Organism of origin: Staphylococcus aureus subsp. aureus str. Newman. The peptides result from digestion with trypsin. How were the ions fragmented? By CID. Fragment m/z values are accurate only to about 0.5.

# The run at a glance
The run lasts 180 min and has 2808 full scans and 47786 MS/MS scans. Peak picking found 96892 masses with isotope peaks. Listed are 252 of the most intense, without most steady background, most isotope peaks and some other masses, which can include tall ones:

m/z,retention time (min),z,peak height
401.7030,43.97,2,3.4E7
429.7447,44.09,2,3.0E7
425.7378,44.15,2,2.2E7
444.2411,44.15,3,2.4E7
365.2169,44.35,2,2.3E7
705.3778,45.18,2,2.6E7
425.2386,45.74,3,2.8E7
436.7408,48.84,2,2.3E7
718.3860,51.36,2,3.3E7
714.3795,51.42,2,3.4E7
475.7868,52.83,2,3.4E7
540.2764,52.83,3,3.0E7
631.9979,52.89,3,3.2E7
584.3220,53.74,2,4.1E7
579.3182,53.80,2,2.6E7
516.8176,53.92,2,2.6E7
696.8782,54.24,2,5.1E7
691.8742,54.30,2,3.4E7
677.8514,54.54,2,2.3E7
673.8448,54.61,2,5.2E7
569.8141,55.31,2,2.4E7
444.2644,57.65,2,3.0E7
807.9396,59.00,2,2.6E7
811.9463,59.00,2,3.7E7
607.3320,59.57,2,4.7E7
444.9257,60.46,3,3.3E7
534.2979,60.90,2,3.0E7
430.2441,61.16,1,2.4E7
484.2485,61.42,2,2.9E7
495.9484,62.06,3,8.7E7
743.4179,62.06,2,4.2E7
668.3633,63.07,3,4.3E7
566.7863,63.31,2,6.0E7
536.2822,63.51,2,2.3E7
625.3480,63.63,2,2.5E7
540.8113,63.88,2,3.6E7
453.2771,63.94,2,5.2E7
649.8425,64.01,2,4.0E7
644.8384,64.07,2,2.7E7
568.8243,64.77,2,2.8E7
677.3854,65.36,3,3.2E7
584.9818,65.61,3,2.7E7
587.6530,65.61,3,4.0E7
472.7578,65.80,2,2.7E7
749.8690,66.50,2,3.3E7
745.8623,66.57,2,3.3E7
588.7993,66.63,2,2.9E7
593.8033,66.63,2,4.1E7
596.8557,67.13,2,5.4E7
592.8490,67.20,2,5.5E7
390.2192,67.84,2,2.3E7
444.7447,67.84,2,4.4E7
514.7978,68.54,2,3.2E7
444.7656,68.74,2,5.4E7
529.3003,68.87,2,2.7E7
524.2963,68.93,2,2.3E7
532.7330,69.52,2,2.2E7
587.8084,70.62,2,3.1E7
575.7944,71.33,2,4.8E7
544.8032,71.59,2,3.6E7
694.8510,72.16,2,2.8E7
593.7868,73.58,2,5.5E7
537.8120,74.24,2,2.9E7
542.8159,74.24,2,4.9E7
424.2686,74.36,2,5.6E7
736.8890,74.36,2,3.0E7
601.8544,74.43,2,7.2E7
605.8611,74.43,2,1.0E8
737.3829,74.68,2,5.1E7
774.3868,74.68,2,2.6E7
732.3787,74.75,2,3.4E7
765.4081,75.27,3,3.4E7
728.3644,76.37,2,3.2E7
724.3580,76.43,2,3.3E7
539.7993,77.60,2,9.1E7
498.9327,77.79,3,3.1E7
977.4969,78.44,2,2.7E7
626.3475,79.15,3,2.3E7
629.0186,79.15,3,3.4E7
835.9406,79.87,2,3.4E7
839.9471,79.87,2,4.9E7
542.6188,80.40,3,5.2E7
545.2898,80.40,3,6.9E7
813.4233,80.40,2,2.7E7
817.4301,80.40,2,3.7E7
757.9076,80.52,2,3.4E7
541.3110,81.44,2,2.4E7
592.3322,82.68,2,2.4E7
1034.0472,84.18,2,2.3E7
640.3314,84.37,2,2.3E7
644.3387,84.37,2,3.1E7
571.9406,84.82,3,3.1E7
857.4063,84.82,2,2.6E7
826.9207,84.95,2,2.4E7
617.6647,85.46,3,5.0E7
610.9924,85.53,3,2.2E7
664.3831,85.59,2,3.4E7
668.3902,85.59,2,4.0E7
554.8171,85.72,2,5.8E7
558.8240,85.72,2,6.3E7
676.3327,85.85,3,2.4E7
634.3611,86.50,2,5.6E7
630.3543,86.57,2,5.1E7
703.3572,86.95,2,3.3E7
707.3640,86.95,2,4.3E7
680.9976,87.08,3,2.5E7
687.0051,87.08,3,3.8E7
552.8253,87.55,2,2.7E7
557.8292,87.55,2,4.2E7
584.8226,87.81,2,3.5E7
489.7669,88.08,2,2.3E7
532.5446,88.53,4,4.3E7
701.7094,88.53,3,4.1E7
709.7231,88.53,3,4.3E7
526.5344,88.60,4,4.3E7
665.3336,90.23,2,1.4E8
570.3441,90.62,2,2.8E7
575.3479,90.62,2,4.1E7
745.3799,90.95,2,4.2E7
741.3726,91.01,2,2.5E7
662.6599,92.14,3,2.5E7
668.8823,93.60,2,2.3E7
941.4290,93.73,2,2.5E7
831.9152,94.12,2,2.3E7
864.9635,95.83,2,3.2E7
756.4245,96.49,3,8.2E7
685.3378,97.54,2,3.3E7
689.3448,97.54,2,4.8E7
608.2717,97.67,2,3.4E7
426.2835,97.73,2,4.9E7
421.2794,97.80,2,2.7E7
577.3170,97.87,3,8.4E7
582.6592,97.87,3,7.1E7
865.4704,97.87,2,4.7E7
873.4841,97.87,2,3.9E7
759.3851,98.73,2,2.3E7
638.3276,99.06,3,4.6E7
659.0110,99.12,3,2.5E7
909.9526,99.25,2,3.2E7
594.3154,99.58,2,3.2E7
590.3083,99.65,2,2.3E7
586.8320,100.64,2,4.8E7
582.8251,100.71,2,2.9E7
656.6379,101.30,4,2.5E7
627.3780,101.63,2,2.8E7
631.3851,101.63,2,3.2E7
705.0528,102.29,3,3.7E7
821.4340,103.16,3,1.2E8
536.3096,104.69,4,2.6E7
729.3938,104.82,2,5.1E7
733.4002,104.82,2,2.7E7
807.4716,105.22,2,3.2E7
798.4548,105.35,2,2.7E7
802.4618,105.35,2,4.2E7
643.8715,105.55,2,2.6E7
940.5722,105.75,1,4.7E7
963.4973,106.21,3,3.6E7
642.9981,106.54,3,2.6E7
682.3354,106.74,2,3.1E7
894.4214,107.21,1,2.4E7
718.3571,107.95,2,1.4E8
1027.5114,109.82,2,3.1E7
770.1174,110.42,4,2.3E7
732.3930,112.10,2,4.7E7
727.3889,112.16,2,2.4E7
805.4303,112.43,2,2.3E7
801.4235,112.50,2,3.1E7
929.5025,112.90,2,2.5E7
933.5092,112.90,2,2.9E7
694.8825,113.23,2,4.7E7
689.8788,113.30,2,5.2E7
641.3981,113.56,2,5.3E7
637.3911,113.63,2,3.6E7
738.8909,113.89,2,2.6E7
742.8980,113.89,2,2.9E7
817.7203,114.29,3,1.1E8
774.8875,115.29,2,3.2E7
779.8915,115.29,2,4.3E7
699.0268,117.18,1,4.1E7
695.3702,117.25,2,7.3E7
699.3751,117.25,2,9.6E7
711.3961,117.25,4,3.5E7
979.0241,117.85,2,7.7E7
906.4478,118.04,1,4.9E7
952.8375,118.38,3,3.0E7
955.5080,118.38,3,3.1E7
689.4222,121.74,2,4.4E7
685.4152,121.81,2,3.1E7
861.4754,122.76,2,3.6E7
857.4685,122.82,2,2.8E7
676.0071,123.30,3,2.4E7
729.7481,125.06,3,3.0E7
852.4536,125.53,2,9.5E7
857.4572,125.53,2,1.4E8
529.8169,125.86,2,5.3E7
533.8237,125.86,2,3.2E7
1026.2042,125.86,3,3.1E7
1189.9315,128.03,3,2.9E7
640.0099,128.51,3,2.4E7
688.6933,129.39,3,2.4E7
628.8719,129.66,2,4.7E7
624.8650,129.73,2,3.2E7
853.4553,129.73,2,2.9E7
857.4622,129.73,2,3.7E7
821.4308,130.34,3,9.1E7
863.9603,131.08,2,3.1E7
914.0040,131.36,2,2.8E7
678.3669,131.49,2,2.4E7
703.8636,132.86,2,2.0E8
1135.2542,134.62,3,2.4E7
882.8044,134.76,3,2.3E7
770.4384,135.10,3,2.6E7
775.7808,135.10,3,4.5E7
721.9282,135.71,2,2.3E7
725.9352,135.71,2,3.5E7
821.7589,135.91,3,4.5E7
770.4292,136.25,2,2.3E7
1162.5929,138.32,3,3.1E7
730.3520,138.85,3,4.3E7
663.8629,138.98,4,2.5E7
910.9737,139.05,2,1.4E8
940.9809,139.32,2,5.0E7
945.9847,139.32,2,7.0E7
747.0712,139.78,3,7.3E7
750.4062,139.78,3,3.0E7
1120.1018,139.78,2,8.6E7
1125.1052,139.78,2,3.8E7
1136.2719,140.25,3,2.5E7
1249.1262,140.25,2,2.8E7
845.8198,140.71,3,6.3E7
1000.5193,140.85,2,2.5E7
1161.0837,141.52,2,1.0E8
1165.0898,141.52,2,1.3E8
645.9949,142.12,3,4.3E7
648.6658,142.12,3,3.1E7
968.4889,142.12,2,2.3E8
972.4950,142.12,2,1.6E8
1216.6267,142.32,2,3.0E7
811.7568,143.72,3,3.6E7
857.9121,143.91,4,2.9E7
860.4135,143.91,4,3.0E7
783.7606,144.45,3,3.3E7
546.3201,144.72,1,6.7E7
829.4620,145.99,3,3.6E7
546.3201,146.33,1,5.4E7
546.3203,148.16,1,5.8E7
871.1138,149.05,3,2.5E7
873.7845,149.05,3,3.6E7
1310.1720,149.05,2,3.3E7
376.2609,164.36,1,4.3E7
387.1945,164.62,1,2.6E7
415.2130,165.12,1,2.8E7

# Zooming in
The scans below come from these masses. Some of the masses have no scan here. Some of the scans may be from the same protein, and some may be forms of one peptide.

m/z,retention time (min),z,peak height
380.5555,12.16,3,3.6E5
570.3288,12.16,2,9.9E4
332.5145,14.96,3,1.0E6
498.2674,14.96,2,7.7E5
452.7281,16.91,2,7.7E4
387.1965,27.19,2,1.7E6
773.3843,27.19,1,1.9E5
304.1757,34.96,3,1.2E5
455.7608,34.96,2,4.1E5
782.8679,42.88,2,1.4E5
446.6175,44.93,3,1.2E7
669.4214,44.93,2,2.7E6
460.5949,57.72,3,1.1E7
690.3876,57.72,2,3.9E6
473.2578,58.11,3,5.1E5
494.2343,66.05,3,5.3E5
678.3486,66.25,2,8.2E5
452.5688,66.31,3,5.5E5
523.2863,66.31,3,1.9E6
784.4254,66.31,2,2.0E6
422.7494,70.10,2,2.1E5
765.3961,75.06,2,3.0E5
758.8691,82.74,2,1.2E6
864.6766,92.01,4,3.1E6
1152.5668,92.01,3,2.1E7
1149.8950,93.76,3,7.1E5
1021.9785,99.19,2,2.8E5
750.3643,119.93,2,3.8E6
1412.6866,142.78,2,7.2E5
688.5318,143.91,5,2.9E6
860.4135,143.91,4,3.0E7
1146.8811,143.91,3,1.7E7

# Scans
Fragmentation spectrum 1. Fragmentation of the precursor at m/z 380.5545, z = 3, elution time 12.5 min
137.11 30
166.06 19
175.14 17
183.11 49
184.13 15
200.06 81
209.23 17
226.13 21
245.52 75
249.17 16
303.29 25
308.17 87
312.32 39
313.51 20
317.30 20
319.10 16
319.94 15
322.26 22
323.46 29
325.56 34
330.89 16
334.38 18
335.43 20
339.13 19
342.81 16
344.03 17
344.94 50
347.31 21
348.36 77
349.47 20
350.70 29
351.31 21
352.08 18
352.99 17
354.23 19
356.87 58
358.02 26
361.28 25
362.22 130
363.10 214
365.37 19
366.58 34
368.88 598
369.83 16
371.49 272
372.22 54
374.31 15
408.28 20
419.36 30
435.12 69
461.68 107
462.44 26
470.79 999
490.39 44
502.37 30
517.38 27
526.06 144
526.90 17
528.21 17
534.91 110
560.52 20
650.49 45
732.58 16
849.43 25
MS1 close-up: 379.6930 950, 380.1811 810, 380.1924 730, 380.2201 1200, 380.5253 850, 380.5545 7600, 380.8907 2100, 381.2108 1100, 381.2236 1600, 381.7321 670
Top hit: AQAHIEAGAK(+8.01)K(+8.01) (99%)
Protein: Glyceraldehyde-3-phosphate dehydrogenase (gapA, P0A038)
What each peak is:
b2-17: 183.11
b2: 200.06
b7(2+): 361.28
y3: 362.22
b4: 408.28
y4: 419.36
y9-18(2+): 461.68
y9(2+): 470.79
y5: 490.39
y10-18(2+): 526.06
y10(2+): 534.91
b6: 650.49
b9: 849.43

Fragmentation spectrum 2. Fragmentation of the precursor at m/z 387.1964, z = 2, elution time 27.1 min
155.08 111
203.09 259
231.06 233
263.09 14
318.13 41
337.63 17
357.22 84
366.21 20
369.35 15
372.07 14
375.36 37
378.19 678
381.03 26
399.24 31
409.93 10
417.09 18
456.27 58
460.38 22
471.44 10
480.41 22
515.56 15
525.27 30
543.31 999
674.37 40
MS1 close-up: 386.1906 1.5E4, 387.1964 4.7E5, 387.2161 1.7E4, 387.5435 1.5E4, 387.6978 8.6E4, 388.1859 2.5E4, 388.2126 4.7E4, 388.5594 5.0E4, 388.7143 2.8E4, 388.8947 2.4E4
Top hit: VMSVGDR(+10.01) (99%)
Protein: Glyceraldehyde-3-phosphate dehydrogenase (gapA, P0A038)
What each peak is:
a2: 203.09
b2: 231.06
b3: 318.13
y3: 357.22
parent-18(2+): 378.19
b4-18: 399.24
y5-18: 525.27
y5: 543.31
y6: 674.37

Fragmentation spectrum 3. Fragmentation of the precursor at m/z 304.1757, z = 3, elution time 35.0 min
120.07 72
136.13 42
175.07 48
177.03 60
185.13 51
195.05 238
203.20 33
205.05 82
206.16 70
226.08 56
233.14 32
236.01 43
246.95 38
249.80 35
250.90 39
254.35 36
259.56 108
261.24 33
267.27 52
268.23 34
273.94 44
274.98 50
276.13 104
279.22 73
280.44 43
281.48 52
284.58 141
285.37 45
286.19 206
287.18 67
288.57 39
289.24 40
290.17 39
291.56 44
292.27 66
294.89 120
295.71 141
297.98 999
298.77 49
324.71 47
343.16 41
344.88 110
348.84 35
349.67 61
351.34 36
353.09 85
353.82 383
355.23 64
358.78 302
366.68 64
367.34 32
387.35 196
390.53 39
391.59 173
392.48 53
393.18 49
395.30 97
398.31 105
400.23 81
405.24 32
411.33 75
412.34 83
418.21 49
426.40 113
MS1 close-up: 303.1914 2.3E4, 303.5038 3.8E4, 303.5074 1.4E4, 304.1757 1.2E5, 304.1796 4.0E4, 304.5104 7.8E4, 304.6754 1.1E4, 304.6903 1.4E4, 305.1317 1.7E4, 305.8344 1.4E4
Top hit: GFTGHIIR(+10.01) (95%)
Protein: FeS assembly protein SufD (sufD, A0A0H3KFA1)
What each peak is:
imm(F): 120.07
y1: 185.13
b2: 205.05
y2: 297.98
y6(2+): 353.82
y3: 411.33

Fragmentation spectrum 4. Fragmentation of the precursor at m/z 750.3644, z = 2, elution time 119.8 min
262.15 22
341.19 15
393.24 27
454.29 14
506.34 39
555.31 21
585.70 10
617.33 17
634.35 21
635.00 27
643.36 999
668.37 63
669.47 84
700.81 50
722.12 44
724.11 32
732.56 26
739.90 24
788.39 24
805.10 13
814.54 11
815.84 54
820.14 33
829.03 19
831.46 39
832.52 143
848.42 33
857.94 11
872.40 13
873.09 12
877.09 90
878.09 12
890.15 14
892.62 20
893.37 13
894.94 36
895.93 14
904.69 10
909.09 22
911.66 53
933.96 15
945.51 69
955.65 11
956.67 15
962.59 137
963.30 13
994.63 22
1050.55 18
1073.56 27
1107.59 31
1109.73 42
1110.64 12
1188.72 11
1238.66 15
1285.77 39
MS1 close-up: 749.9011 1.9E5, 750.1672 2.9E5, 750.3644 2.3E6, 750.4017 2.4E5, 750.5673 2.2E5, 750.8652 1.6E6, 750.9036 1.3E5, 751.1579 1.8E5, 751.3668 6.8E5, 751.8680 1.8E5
Top hit: VDPDQLYYLMSR (99%)
Protein: FeS assembly protein SufD (sufD, A0A0H3KFA1)
What each peak is:
y2: 262.15
y3: 393.24
y4: 506.34
b5: 555.31
y10-18(2+): 634.35
y10(2+): 643.36
b6: 668.37
y5: 669.47
y11(2+): 700.81
b7: 831.46
y6: 832.52
y7: 945.51
b8: 994.63
y8: 1073.56
b9: 1107.59
b10: 1238.66
y10: 1285.77

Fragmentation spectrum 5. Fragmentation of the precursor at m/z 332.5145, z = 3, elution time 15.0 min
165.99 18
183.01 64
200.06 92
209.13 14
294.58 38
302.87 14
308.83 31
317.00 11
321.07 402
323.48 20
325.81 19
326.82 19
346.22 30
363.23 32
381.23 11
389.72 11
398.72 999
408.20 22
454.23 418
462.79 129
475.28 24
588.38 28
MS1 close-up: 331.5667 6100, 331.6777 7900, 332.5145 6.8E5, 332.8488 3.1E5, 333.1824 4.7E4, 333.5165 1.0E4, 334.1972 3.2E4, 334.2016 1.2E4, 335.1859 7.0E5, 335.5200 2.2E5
Relative to scan 1, the neutral mass is about 144.12 Da lighter. The peaks in common include that scan's b2 and b4. Shifted by that mass, divided by the ion's charge: scan 1's y5 to 346.22 (y4 here), y9(2+) to 398.72 (y8(2+) here), y10(2+) to 462.79 (y9(2+) here).
Top hit: AQAHIEAGAK (99%)
Protein: Glyceraldehyde-3-phosphate dehydrogenase (gapA, P0A038)
What each peak is:
b2-17: 183.01
b2: 200.06
y6(2+): 294.58
y9(3+): 308.83
y4: 346.22
y7(2+): 363.23
y8(2+): 398.72
b4: 408.20
y9-18(2+) or y9-17(2+): 454.23
y9(2+): 462.79
y5: 475.28
y6: 588.38

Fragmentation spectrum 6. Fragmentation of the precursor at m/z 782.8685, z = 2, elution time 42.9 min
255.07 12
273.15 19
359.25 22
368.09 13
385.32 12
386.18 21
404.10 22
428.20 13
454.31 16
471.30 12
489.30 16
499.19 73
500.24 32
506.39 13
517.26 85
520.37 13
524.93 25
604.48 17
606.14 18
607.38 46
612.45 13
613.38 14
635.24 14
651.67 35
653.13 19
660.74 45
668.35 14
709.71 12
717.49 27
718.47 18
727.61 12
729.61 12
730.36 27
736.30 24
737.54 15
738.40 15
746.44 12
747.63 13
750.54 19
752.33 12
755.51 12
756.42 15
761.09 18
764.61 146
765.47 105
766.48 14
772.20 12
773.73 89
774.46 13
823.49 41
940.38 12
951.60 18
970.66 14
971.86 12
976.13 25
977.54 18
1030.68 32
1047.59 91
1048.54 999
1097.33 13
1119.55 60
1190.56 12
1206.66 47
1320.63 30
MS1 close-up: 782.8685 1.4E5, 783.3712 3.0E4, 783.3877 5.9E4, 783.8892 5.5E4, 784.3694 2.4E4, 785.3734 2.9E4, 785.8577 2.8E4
Top hit: MINSAPQSESYATR(+10.01) (99%)
Protein: Glycerol kinase (glpK, A6QGJ8)
What each peak is:
b3: 359.25
b5-18: 499.19
b5: 517.26
y9(2+): 524.93
y5: 607.38
y12(2+): 660.74
y13(2+): 717.49
y6: 736.30
parent-18(2+): 773.73
y7: 823.49
y9: 1048.54
y10: 1119.55
y11: 1206.66
y12: 1320.63

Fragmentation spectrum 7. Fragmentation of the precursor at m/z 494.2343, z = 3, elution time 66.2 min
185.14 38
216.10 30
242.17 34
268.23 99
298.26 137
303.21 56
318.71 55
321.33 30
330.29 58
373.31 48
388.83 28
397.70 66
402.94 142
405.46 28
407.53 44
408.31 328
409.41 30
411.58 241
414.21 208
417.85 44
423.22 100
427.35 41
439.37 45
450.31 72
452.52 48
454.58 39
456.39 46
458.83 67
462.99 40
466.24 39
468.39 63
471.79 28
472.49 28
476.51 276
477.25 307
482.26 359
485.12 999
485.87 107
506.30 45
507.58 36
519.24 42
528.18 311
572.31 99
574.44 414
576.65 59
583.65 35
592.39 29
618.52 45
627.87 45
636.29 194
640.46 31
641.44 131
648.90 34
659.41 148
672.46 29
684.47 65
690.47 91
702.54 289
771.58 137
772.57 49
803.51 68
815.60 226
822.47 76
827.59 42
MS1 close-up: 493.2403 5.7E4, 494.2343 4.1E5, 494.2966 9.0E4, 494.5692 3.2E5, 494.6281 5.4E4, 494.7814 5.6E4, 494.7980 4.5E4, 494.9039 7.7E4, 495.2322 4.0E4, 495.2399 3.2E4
Top hit: AHNEPSWMTELR(+10.01) (99%)
Protein: FeS assembly protein SufD (sufD, A0A0H3KFA1)
What each peak is:
y1: 185.14
y2: 298.26
b6(2+): 318.71
b7-18(2+): 402.94
b7(2+): 411.58
y6-18(2+): 414.21
y6(2+): 423.22
y3: 427.35
b8(2+): 477.25
b9(2+) or y4: 528.18
b10(2+): 592.39
b6: 636.29
y5-18: 641.44
b11(2+): 648.90
y5: 659.41
b7: 822.47

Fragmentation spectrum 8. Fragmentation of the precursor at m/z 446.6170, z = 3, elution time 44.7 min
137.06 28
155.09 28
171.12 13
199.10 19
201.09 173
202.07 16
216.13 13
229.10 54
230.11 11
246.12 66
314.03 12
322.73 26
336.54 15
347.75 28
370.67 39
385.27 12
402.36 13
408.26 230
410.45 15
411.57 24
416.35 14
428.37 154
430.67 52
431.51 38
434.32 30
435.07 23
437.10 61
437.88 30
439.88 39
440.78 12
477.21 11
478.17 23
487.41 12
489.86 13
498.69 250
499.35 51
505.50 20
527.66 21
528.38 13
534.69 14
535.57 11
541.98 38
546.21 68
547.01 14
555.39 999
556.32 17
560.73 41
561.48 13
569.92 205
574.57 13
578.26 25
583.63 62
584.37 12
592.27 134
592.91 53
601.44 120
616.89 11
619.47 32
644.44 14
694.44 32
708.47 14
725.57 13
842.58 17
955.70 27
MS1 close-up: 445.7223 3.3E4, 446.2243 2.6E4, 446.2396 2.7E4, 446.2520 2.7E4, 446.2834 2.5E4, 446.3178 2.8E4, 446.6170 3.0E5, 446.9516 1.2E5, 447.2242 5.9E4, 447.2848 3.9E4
Top hit: DILK(+8.01)R(+10.01)PVITEK(+8.01) (99%)
Protein: Large ribosomal subunit protein uL23 (rplW, A6QJ90)
What each peak is:
y1-18: 137.06
y1: 155.09
a2: 201.09
b2: 229.10
b5(2+): 322.73
y6(2+): 347.75
y10(3+): 408.26
b4: 478.17
y8(2+): 498.69
y9(2+): 555.39
b10(2+): 592.27
y6: 694.44

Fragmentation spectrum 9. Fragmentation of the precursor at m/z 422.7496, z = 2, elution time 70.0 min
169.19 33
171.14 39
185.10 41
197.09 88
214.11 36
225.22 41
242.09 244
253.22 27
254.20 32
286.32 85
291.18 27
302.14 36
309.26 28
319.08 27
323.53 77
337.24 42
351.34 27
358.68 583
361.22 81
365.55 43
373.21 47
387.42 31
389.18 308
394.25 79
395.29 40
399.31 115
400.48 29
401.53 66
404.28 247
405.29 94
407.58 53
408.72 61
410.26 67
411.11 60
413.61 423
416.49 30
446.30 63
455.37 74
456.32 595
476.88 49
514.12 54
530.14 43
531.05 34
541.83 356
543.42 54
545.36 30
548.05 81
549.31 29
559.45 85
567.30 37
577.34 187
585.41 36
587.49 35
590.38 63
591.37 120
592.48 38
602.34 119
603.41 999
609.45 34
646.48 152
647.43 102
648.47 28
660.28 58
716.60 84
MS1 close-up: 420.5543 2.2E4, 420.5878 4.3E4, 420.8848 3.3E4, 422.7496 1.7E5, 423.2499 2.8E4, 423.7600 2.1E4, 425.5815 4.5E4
Top hit: GAIFGLTR(+10.01) (99%)
Protein: Glycerol kinase (glpK, A6QGJ8)
What each peak is:
y1: 185.10
a3: 214.11
b3: 242.09
y2: 286.32
y6(2+): 358.68
a4: 361.22
b4: 389.18
y3: 399.31
y3 13C: 400.48
parent-18(2+): 413.61
b5: 446.30
y4: 456.32
b6: 559.45
y5-18: 585.41
y5: 603.41
b7: 660.28
y6: 716.60

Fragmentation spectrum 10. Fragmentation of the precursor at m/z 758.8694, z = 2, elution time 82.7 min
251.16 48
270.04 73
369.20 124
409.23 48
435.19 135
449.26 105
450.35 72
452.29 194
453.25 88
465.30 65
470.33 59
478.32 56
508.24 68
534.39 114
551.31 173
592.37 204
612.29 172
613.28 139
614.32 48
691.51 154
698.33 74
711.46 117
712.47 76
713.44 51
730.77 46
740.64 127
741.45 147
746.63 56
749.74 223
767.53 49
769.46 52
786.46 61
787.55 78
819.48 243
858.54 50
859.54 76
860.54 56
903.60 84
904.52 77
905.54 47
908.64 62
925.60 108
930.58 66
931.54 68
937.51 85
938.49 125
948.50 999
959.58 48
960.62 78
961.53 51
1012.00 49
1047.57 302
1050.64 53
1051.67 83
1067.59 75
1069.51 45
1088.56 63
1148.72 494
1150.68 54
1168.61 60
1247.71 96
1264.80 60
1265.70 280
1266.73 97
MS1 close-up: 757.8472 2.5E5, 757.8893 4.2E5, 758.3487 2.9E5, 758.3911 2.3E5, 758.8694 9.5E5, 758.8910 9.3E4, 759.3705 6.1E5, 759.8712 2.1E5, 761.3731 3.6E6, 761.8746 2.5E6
Top hit: (+26.02)-QDVTVEQVNEAMK (85%)
Protein: Glyceraldehyde-3-phosphate dehydrogenase (gapA, P0A038)
What each peak is:
b2: 270.04
b3: 369.20
b4-18: 452.29
b4: 470.33
y4: 478.32
b5-18: 551.31
y5: 592.37
y6: 691.51
b6: 698.33
parent-18(2+): 749.74
y7: 819.48
b8-17: 908.64
b8: 925.60
y8-18: 930.58
y8-17: 931.54
y8: 948.50
y9: 1047.57
y10: 1148.72
b10-18: 1150.68
b10: 1168.61
y11: 1247.71

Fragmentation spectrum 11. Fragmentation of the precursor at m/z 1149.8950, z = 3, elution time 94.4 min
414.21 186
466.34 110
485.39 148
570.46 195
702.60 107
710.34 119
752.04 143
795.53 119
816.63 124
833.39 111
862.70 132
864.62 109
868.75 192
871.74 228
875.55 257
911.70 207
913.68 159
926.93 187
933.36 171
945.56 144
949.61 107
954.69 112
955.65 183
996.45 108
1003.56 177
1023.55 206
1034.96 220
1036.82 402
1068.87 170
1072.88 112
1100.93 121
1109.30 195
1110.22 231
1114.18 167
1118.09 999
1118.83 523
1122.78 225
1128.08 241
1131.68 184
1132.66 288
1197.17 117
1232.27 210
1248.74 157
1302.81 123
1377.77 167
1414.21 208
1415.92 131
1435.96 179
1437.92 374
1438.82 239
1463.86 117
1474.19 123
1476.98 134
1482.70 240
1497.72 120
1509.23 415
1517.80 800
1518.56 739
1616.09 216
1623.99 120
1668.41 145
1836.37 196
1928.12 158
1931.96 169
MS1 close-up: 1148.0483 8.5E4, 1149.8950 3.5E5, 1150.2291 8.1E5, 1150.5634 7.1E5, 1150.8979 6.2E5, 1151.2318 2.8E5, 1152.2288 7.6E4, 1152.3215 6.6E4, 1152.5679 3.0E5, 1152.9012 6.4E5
Top hit: TIVFNTNHQELDGSETVVSGASC(+57.02)TTNSLAPVAK (90%)
Protein: Glyceraldehyde-3-phosphate dehydrogenase (gapA, P0A038)
What each peak is:
y4: 414.21
y5: 485.39
b19(2+): 1036.82
b21(2+): 1100.93
y23(2+): 1132.66
y24(2+): 1197.17
y12: 1248.74
y27-18(2+): 1377.77
y15: 1463.86
b29(2+): 1517.80
b31(2+): 1616.09

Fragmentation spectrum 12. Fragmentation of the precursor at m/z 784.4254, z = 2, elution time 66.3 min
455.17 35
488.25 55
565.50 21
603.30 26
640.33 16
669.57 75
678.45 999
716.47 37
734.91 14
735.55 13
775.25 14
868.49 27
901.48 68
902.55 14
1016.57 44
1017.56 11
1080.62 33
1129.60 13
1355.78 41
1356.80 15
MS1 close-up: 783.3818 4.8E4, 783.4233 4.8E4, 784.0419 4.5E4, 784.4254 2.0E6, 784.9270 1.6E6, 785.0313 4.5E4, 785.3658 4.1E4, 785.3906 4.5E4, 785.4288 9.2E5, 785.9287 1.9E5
Top hit: VIPEIDGKLDGGAQR (99%)
Protein: Glyceraldehyde-3-phosphate dehydrogenase (gapA, P0A038)
What each peak is:
y5: 488.25
y11(2+): 565.50
y6: 603.30
y13-18(2+): 669.57
y13(2+): 678.45
y7: 716.47
y9: 901.48
y9 13C: 902.55
y10: 1016.57
y10 13C: 1017.56
b10: 1080.62
y11: 1129.60
y13: 1355.78
y13 13C: 1356.80

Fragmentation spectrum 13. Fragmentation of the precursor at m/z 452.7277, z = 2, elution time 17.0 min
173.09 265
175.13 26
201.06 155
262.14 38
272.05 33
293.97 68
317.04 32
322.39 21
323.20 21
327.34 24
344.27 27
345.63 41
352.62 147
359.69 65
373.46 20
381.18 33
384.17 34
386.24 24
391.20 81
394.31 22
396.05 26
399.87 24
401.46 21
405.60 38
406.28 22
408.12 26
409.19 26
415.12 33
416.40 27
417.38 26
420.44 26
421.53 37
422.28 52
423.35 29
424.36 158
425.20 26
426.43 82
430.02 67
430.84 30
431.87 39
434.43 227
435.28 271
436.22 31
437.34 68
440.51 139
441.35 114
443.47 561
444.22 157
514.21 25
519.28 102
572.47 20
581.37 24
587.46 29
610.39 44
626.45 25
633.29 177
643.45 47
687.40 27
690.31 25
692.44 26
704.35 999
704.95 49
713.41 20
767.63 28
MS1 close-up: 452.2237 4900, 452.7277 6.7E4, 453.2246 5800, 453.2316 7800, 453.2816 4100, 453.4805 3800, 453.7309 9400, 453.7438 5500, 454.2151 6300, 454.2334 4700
Top hit: SIANQESR (99%)
Protein: FeS assembly protein SufD (sufD, A0A0H3KFA1)
What each peak is:
a2: 173.09
y1: 175.13
b2: 201.06
y2: 262.14
y6(2+): 352.62
b4: 386.24
y3: 391.20
parent-18(2+): 443.47
b5: 514.21
y4: 519.28
y5: 633.29
y6: 704.35
b7-17: 713.41

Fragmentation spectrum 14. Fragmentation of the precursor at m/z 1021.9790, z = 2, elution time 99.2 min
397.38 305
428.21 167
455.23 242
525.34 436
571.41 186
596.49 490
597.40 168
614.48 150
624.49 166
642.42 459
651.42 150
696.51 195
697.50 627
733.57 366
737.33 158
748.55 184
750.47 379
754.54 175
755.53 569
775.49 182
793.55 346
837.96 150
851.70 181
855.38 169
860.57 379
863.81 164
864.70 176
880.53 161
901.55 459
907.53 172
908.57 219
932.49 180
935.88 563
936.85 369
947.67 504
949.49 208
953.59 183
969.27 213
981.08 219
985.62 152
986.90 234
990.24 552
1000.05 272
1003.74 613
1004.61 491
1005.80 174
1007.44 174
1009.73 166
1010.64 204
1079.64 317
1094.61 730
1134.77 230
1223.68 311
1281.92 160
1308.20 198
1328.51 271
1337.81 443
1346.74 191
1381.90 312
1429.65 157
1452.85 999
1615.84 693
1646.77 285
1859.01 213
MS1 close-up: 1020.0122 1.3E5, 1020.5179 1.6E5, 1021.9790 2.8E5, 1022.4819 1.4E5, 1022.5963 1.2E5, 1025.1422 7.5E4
Top hit: VAAWYDNEM(+15.99)SYTAQLVR(+10.01) (99%)
Protein: Glyceraldehyde-3-phosphate dehydrogenase (gapA, P0A038)
What each peak is:
y3: 397.38
b4: 428.21
y4: 525.34
y5: 596.49
y5 13C: 597.40
y6: 697.50
y7: 860.57
y14(2+): 901.55
b8-17: 932.49
y8: 947.67
b8: 949.49
y9: 1094.61
y10: 1223.68
b11-18: 1328.51
y11: 1337.81
b11: 1346.74
b12-18: 1429.65
y12: 1452.85
y13: 1615.84
b14: 1646.77
b16: 1859.01

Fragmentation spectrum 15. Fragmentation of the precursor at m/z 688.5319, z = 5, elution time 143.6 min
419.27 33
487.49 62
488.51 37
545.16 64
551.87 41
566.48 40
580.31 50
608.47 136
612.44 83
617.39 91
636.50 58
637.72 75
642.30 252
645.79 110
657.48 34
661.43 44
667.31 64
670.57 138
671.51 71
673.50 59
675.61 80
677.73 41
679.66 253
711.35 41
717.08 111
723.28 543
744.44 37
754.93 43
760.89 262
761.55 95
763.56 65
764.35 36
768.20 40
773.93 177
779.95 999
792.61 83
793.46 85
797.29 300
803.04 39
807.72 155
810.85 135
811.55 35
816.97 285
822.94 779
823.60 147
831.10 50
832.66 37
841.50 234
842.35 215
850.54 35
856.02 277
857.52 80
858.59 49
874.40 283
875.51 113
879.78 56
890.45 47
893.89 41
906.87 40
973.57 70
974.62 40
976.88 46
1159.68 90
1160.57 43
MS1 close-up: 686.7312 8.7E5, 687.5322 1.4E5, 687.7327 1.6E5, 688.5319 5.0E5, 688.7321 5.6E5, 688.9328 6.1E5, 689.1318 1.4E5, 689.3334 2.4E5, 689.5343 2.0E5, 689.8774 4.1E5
Top hit: VLNDDFGLVEGLMTTIHAYTGDQNTQDAPHR(+10.01) (90%)
Protein: Glyceraldehyde-3-phosphate dehydrogenase (gapA, P0A038)
What each peak is:
y3: 419.27
y17(3+): 645.79
y12(2+): 675.61
y18(3+): 679.66
y19(3+): 723.28
y20(3+): 760.89
b7: 761.55
y21(3+): 779.95
y14(2+): 792.61
y22(3+): 822.94
y23(3+): 856.02
b8-17: 857.52
b8-17 13C: 858.59
b8: 874.40
b8 13C: 875.51
b9: 973.57
b9 13C: 974.62
b11: 1159.68
b11 13C: 1160.57

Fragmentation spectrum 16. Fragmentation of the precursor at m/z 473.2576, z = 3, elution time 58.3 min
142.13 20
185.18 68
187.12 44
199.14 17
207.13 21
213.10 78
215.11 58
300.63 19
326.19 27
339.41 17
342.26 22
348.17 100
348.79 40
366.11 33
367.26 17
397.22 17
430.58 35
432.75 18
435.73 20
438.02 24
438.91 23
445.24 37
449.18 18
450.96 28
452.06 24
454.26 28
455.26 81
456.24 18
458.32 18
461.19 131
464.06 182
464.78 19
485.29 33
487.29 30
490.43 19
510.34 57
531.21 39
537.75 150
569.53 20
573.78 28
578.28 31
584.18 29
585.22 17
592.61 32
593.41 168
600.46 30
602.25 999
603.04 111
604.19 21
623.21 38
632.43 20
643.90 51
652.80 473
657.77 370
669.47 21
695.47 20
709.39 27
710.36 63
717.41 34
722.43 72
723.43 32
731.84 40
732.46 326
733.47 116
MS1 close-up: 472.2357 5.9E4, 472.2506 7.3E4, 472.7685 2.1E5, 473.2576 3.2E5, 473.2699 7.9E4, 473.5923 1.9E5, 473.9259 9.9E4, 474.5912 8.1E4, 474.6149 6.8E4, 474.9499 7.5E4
Top hit: LTETLEMPK(+8.01)PDK(+8.01) (99%)
Protein: FeS assembly protein SufD (sufD, A0A0H3KFA1)
What each peak is:
a2: 187.12
b2: 215.11
b3-18: 326.19
b4: 445.24
y4-18: 485.29
y8(2+): 487.29
y9(2+): 537.75
y10-18(2+): 593.41
y5: 600.46
y10(2+): 602.25
y11(2+): 652.80

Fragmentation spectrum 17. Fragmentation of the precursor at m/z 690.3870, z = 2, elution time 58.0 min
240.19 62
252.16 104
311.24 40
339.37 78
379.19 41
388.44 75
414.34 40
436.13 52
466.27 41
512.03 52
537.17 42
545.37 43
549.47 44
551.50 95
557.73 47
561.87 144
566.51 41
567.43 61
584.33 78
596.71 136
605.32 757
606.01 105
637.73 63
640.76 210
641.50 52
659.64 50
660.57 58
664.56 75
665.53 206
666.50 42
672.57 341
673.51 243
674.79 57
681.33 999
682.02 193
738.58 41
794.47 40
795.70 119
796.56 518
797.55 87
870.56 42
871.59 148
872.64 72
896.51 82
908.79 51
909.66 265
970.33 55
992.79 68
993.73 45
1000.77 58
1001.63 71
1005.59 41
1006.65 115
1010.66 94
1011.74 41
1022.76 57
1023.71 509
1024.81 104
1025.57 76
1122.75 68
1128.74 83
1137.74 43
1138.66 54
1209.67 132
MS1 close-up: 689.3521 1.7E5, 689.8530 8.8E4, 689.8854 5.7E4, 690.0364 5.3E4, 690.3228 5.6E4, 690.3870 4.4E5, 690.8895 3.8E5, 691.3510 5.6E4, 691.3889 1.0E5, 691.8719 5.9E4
Top hit: VASVNIMNYK(+8.01)PK(+8.01) (99%)
Protein: Large ribosomal subunit protein uL23 (rplW, A6QJ90)
What each peak is:
b3-18: 240.19
y2: 252.16
b4-18: 339.37
y3: 388.44
y4: 551.50
y9(2+): 561.87
b6-18: 566.51
b6-17: 567.43
b6: 584.33
y10(2+): 605.32
y5: 665.53
y5 13C: 666.50
parent-18(2+): 681.33
y6: 796.56
y6 13C: 797.55
y7: 909.66
y8-17: 1006.65
y8: 1023.71
y8 13C: 1024.81
y9: 1122.75
b10: 1128.74
y10: 1209.67

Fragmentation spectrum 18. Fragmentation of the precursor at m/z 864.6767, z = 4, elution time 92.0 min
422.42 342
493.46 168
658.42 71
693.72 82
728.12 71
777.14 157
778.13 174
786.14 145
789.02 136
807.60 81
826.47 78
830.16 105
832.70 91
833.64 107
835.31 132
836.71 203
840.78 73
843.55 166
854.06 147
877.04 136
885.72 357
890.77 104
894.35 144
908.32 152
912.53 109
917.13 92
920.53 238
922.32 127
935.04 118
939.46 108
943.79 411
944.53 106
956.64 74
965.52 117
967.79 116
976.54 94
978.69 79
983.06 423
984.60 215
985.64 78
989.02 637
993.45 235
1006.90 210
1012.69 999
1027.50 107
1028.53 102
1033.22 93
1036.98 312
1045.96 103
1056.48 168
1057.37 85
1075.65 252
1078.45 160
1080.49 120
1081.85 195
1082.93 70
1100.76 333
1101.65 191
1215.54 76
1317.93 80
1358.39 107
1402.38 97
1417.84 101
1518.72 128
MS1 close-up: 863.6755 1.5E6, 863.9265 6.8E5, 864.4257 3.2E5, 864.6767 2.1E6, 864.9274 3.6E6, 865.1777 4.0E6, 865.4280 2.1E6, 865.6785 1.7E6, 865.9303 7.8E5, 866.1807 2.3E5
Relative to scan 11, the neutral mass is about 8.01 Da heavier. Shared peaks include that scan's b19(2+) and b21(2+). Moved by the same mass: scan 11's y4 to 422.42, y5 to 493.46.
Top hit: TIVFNTNHQELDGSETVVSGASC(+57.02)TTNSLAPVAK(+8.01) (90%)
Protein: Glyceraldehyde-3-phosphate dehydrogenase (gapA, P0A038)
What each peak is:
y4: 422.42
y5: 493.46
b6-18: 658.42
y7: 693.72
y16-18(2+): 777.14
y16(2+): 786.14
y8: 807.60
y17-18(2+): 826.47
b15(2+): 843.55
b16(2+): 894.35
b17(2+): 943.79
b18(2+) or y29-18(3+): 993.45
b19(2+): 1036.98
y22(2+): 1080.49
b21(2+): 1100.76

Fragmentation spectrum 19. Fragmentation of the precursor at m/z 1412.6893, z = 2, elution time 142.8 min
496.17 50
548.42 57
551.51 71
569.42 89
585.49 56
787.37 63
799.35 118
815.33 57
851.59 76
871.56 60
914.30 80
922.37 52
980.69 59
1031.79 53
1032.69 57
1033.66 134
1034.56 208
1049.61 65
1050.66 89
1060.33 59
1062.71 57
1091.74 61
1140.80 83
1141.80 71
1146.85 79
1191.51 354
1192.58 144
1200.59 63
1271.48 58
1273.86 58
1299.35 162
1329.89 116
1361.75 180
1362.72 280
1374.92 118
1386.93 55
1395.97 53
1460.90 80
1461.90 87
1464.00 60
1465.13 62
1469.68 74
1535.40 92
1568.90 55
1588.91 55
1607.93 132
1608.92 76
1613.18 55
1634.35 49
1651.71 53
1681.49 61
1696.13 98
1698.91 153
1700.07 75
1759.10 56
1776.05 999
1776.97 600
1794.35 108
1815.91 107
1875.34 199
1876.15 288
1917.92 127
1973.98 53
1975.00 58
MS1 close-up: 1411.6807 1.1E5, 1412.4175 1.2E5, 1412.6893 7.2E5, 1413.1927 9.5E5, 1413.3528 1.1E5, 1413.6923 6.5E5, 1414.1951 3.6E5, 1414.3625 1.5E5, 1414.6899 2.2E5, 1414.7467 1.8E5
Top hit: VDSTEGVYVVPAFVGLGTPYWDSEAR(+10.01) (90%)
Protein: Glycerol kinase (glpK, A6QGJ8)
What each peak is:
y5-18: 569.42
b8: 851.59
b10-18: 1031.79
y8: 1033.66
b10: 1049.61
b11: 1146.85
y10: 1191.51
y10 13C: 1192.58
y12: 1361.75
y13: 1460.90
y13 13C: 1461.90
b14: 1464.00
b14 13C: 1465.13
y14: 1607.93
y14 13C: 1608.92
y16-17: 1759.10
y16: 1776.05
y16 13C: 1776.97

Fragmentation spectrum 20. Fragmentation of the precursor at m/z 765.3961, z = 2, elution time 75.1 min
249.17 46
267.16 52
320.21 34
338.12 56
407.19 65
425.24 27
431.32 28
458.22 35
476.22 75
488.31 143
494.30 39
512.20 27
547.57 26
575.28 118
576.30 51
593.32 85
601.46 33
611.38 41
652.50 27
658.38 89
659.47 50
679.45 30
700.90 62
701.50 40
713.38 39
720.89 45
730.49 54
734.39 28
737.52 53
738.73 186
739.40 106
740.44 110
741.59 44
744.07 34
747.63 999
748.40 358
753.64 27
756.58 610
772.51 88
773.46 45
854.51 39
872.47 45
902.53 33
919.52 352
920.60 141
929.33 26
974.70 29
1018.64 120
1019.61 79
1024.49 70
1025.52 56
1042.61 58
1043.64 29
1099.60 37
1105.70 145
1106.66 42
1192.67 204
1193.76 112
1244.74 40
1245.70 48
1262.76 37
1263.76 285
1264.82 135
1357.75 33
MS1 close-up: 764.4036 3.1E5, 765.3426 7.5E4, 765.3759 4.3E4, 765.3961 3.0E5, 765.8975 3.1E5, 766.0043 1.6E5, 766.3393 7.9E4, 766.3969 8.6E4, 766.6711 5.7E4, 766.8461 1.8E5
Top hit: EHASSVFNGIGYIK(+8.01) (99%)
Protein: FeS assembly protein SufD (sufD, A0A0H3KFA1)
What each peak is:
b2-18: 249.17
b2: 267.16
b3-18: 320.21
b3: 338.12
b4-18: 407.19
b4: 425.24
y3: 431.32
y4: 488.31
b5-18: 494.30
b5: 512.20
b6-18: 593.32
y5: 601.46
b6: 611.38
y6: 658.38
y6 13C: 659.47
y13(2+): 700.90
a7: 730.49
b7-18: 740.44
b7-18 13C: 741.59
parent-18(2+): 756.58
y7: 772.51
y7 13C: 773.46
b8-18: 854.51
b8: 872.47
y8-17: 902.53
y8: 919.52
y8 13C: 920.60
b9: 929.33
y9: 1018.64
y9 13C: 1019.61
b10-18: 1024.49
b10: 1042.61
b10 13C: 1043.64
b11: 1099.60
y10: 1105.70
y10 13C: 1106.66
y11: 1192.67
y11 13C: 1193.76
b12-18: 1244.74
b12: 1262.76
y12: 1263.76
y12 13C: 1264.82
b13-18: 1357.75

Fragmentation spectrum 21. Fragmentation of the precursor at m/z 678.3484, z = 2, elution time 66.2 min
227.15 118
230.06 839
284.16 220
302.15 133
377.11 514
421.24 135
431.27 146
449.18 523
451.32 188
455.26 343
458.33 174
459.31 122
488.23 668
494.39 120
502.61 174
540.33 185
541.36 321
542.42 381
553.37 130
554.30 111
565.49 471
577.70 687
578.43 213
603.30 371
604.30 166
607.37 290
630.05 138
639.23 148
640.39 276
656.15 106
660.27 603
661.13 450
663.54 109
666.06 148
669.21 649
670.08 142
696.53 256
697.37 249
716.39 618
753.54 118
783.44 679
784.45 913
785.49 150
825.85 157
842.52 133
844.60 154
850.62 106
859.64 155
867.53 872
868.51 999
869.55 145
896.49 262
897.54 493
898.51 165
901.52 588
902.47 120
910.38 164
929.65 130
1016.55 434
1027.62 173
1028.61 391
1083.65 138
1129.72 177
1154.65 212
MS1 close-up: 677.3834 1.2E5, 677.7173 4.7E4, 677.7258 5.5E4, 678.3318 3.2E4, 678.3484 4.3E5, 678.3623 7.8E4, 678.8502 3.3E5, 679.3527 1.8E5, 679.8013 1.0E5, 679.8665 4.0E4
Compared with scan 12, this peptide measures about 212.15 Da lighter. Shared peaks include scan 12's y5, y6, y7, y9, y10, y11 and y11(2+). Shifted by that mass: scan 12's b10 to 868.51 (b8 here).
Top hit: PEIDGKLDGGAQR (99%)
Protein: Glyceraldehyde-3-phosphate dehydrogenase (gapA, P0A038)
What each peak is:
b2: 227.15
y6(2+): 302.15
y4: 431.27
y9(2+): 451.32
b4: 455.26
y5: 488.23
y11(2+): 565.49
y6: 603.30
y6 13C: 604.30
y12(2+): 630.05
b6: 640.39
parent-18(2+): 669.21
y7: 716.39
b7: 753.54
y8: 844.60
b8: 868.51
b8 13C: 869.55
y9: 901.52
y9 13C: 902.47
y10: 1016.55
y11: 1129.72

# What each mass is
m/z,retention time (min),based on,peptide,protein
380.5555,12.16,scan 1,AQAHIEAGAK(+8.01)K(+8.01),gapA
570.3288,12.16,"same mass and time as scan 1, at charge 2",AQAHIEAGAK(+8.01)K(+8.01),gapA
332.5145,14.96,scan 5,AQAHIEAGAK,gapA
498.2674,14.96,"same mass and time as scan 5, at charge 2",AQAHIEAGAK,gapA
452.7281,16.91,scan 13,SIANQESR,sufD
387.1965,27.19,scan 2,VMSVGDR(+10.01),gapA
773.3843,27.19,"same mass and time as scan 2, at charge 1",VMSVGDR(+10.01),gapA
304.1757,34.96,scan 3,GFTGHIIR(+10.01),sufD
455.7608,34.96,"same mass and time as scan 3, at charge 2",GFTGHIIR(+10.01),sufD
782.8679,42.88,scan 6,MINSAPQSESYATR(+10.01),glpK
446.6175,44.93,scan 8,DILK(+8.01)R(+10.01)PVITEK(+8.01),rplW
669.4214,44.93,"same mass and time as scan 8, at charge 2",DILK(+8.01)R(+10.01)PVITEK(+8.01),rplW
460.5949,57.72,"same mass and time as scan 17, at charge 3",VASVNIMNYK(+8.01)PK(+8.01),rplW
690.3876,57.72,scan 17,VASVNIMNYK(+8.01)PK(+8.01),rplW
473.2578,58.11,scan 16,LTETLEMPK(+8.01)PDK(+8.01),sufD
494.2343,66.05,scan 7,AHNEPSWMTELR(+10.01),sufD
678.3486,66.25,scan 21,PEIDGKLDGGAQR,gapA
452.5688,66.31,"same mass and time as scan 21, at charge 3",PEIDGKLDGGAQR,gapA
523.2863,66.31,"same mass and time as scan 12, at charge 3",VIPEIDGKLDGGAQR,gapA
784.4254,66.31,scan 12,VIPEIDGKLDGGAQR,gapA
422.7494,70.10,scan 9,GAIFGLTR(+10.01),glpK
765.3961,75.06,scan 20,EHASSVFNGIGYIK(+8.01),sufD
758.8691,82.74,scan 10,(+26.02)-QDVTVEQVNEAMK,gapA
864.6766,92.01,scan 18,TIVFNTNHQELDGSETVVSGASC(+57.02)TTNSLAPVAK(+8.01),gapA
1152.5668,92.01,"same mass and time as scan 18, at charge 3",TIVFNTNHQELDGSETVVSGASC(+57.02)TTNSLAPVAK(+8.01),gapA
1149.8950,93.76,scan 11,TIVFNTNHQELDGSETVVSGASC(+57.02)TTNSLAPVAK,gapA
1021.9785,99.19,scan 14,VAAWYDNEM(+15.99)SYTAQLVR(+10.01),gapA
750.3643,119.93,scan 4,VDPDQLYYLMSR,sufD
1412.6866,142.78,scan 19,VDSTEGVYVVPAFVGLGTPYWDSEAR(+10.01),glpK
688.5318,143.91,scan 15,VLNDDFGLVEGLMTTIHAYTGDQNTQDAPHR(+10.01),gapA
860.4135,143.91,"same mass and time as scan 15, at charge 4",VLNDDFGLVEGLMTTIHAYTGDQNTQDAPHR(+10.01),gapA
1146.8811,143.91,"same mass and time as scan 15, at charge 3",VLNDDFGLVEGLMTTIHAYTGDQNTQDAPHR(+10.01),gapA

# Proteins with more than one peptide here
- Scans 1, 2, 5, 10, 11, 12, 14, 15, 18 and 21: 9 peptides of Glyceraldehyde-3-phosphate dehydrogenase (gapA, P0A038). These scans cover residues 106-116, 129-192, 220-234, 252-264, 299-305 and 310-326 of its 336 residues.
- Scans 3, 4, 7, 13, 16 and 20: 6 peptides of FeS assembly protein SufD (sufD, A0A0H3KFA1). These scans cover residues 19-30, 36-47, 239-246, 322-335, 341-348 and 382-393 of its 435 residues.
- Scans 6, 9 and 19: 3 peptides of Glycerol kinase (glpK, A6QGJ8). These scans cover residues 321-368 of its 498 residues.
- Scans 8 and 17: 2 peptides of Large ribosomal subunit protein uL23 (rplW, A6QJ90). These scans cover residues 5-15 and 50-61 of its 91 residues.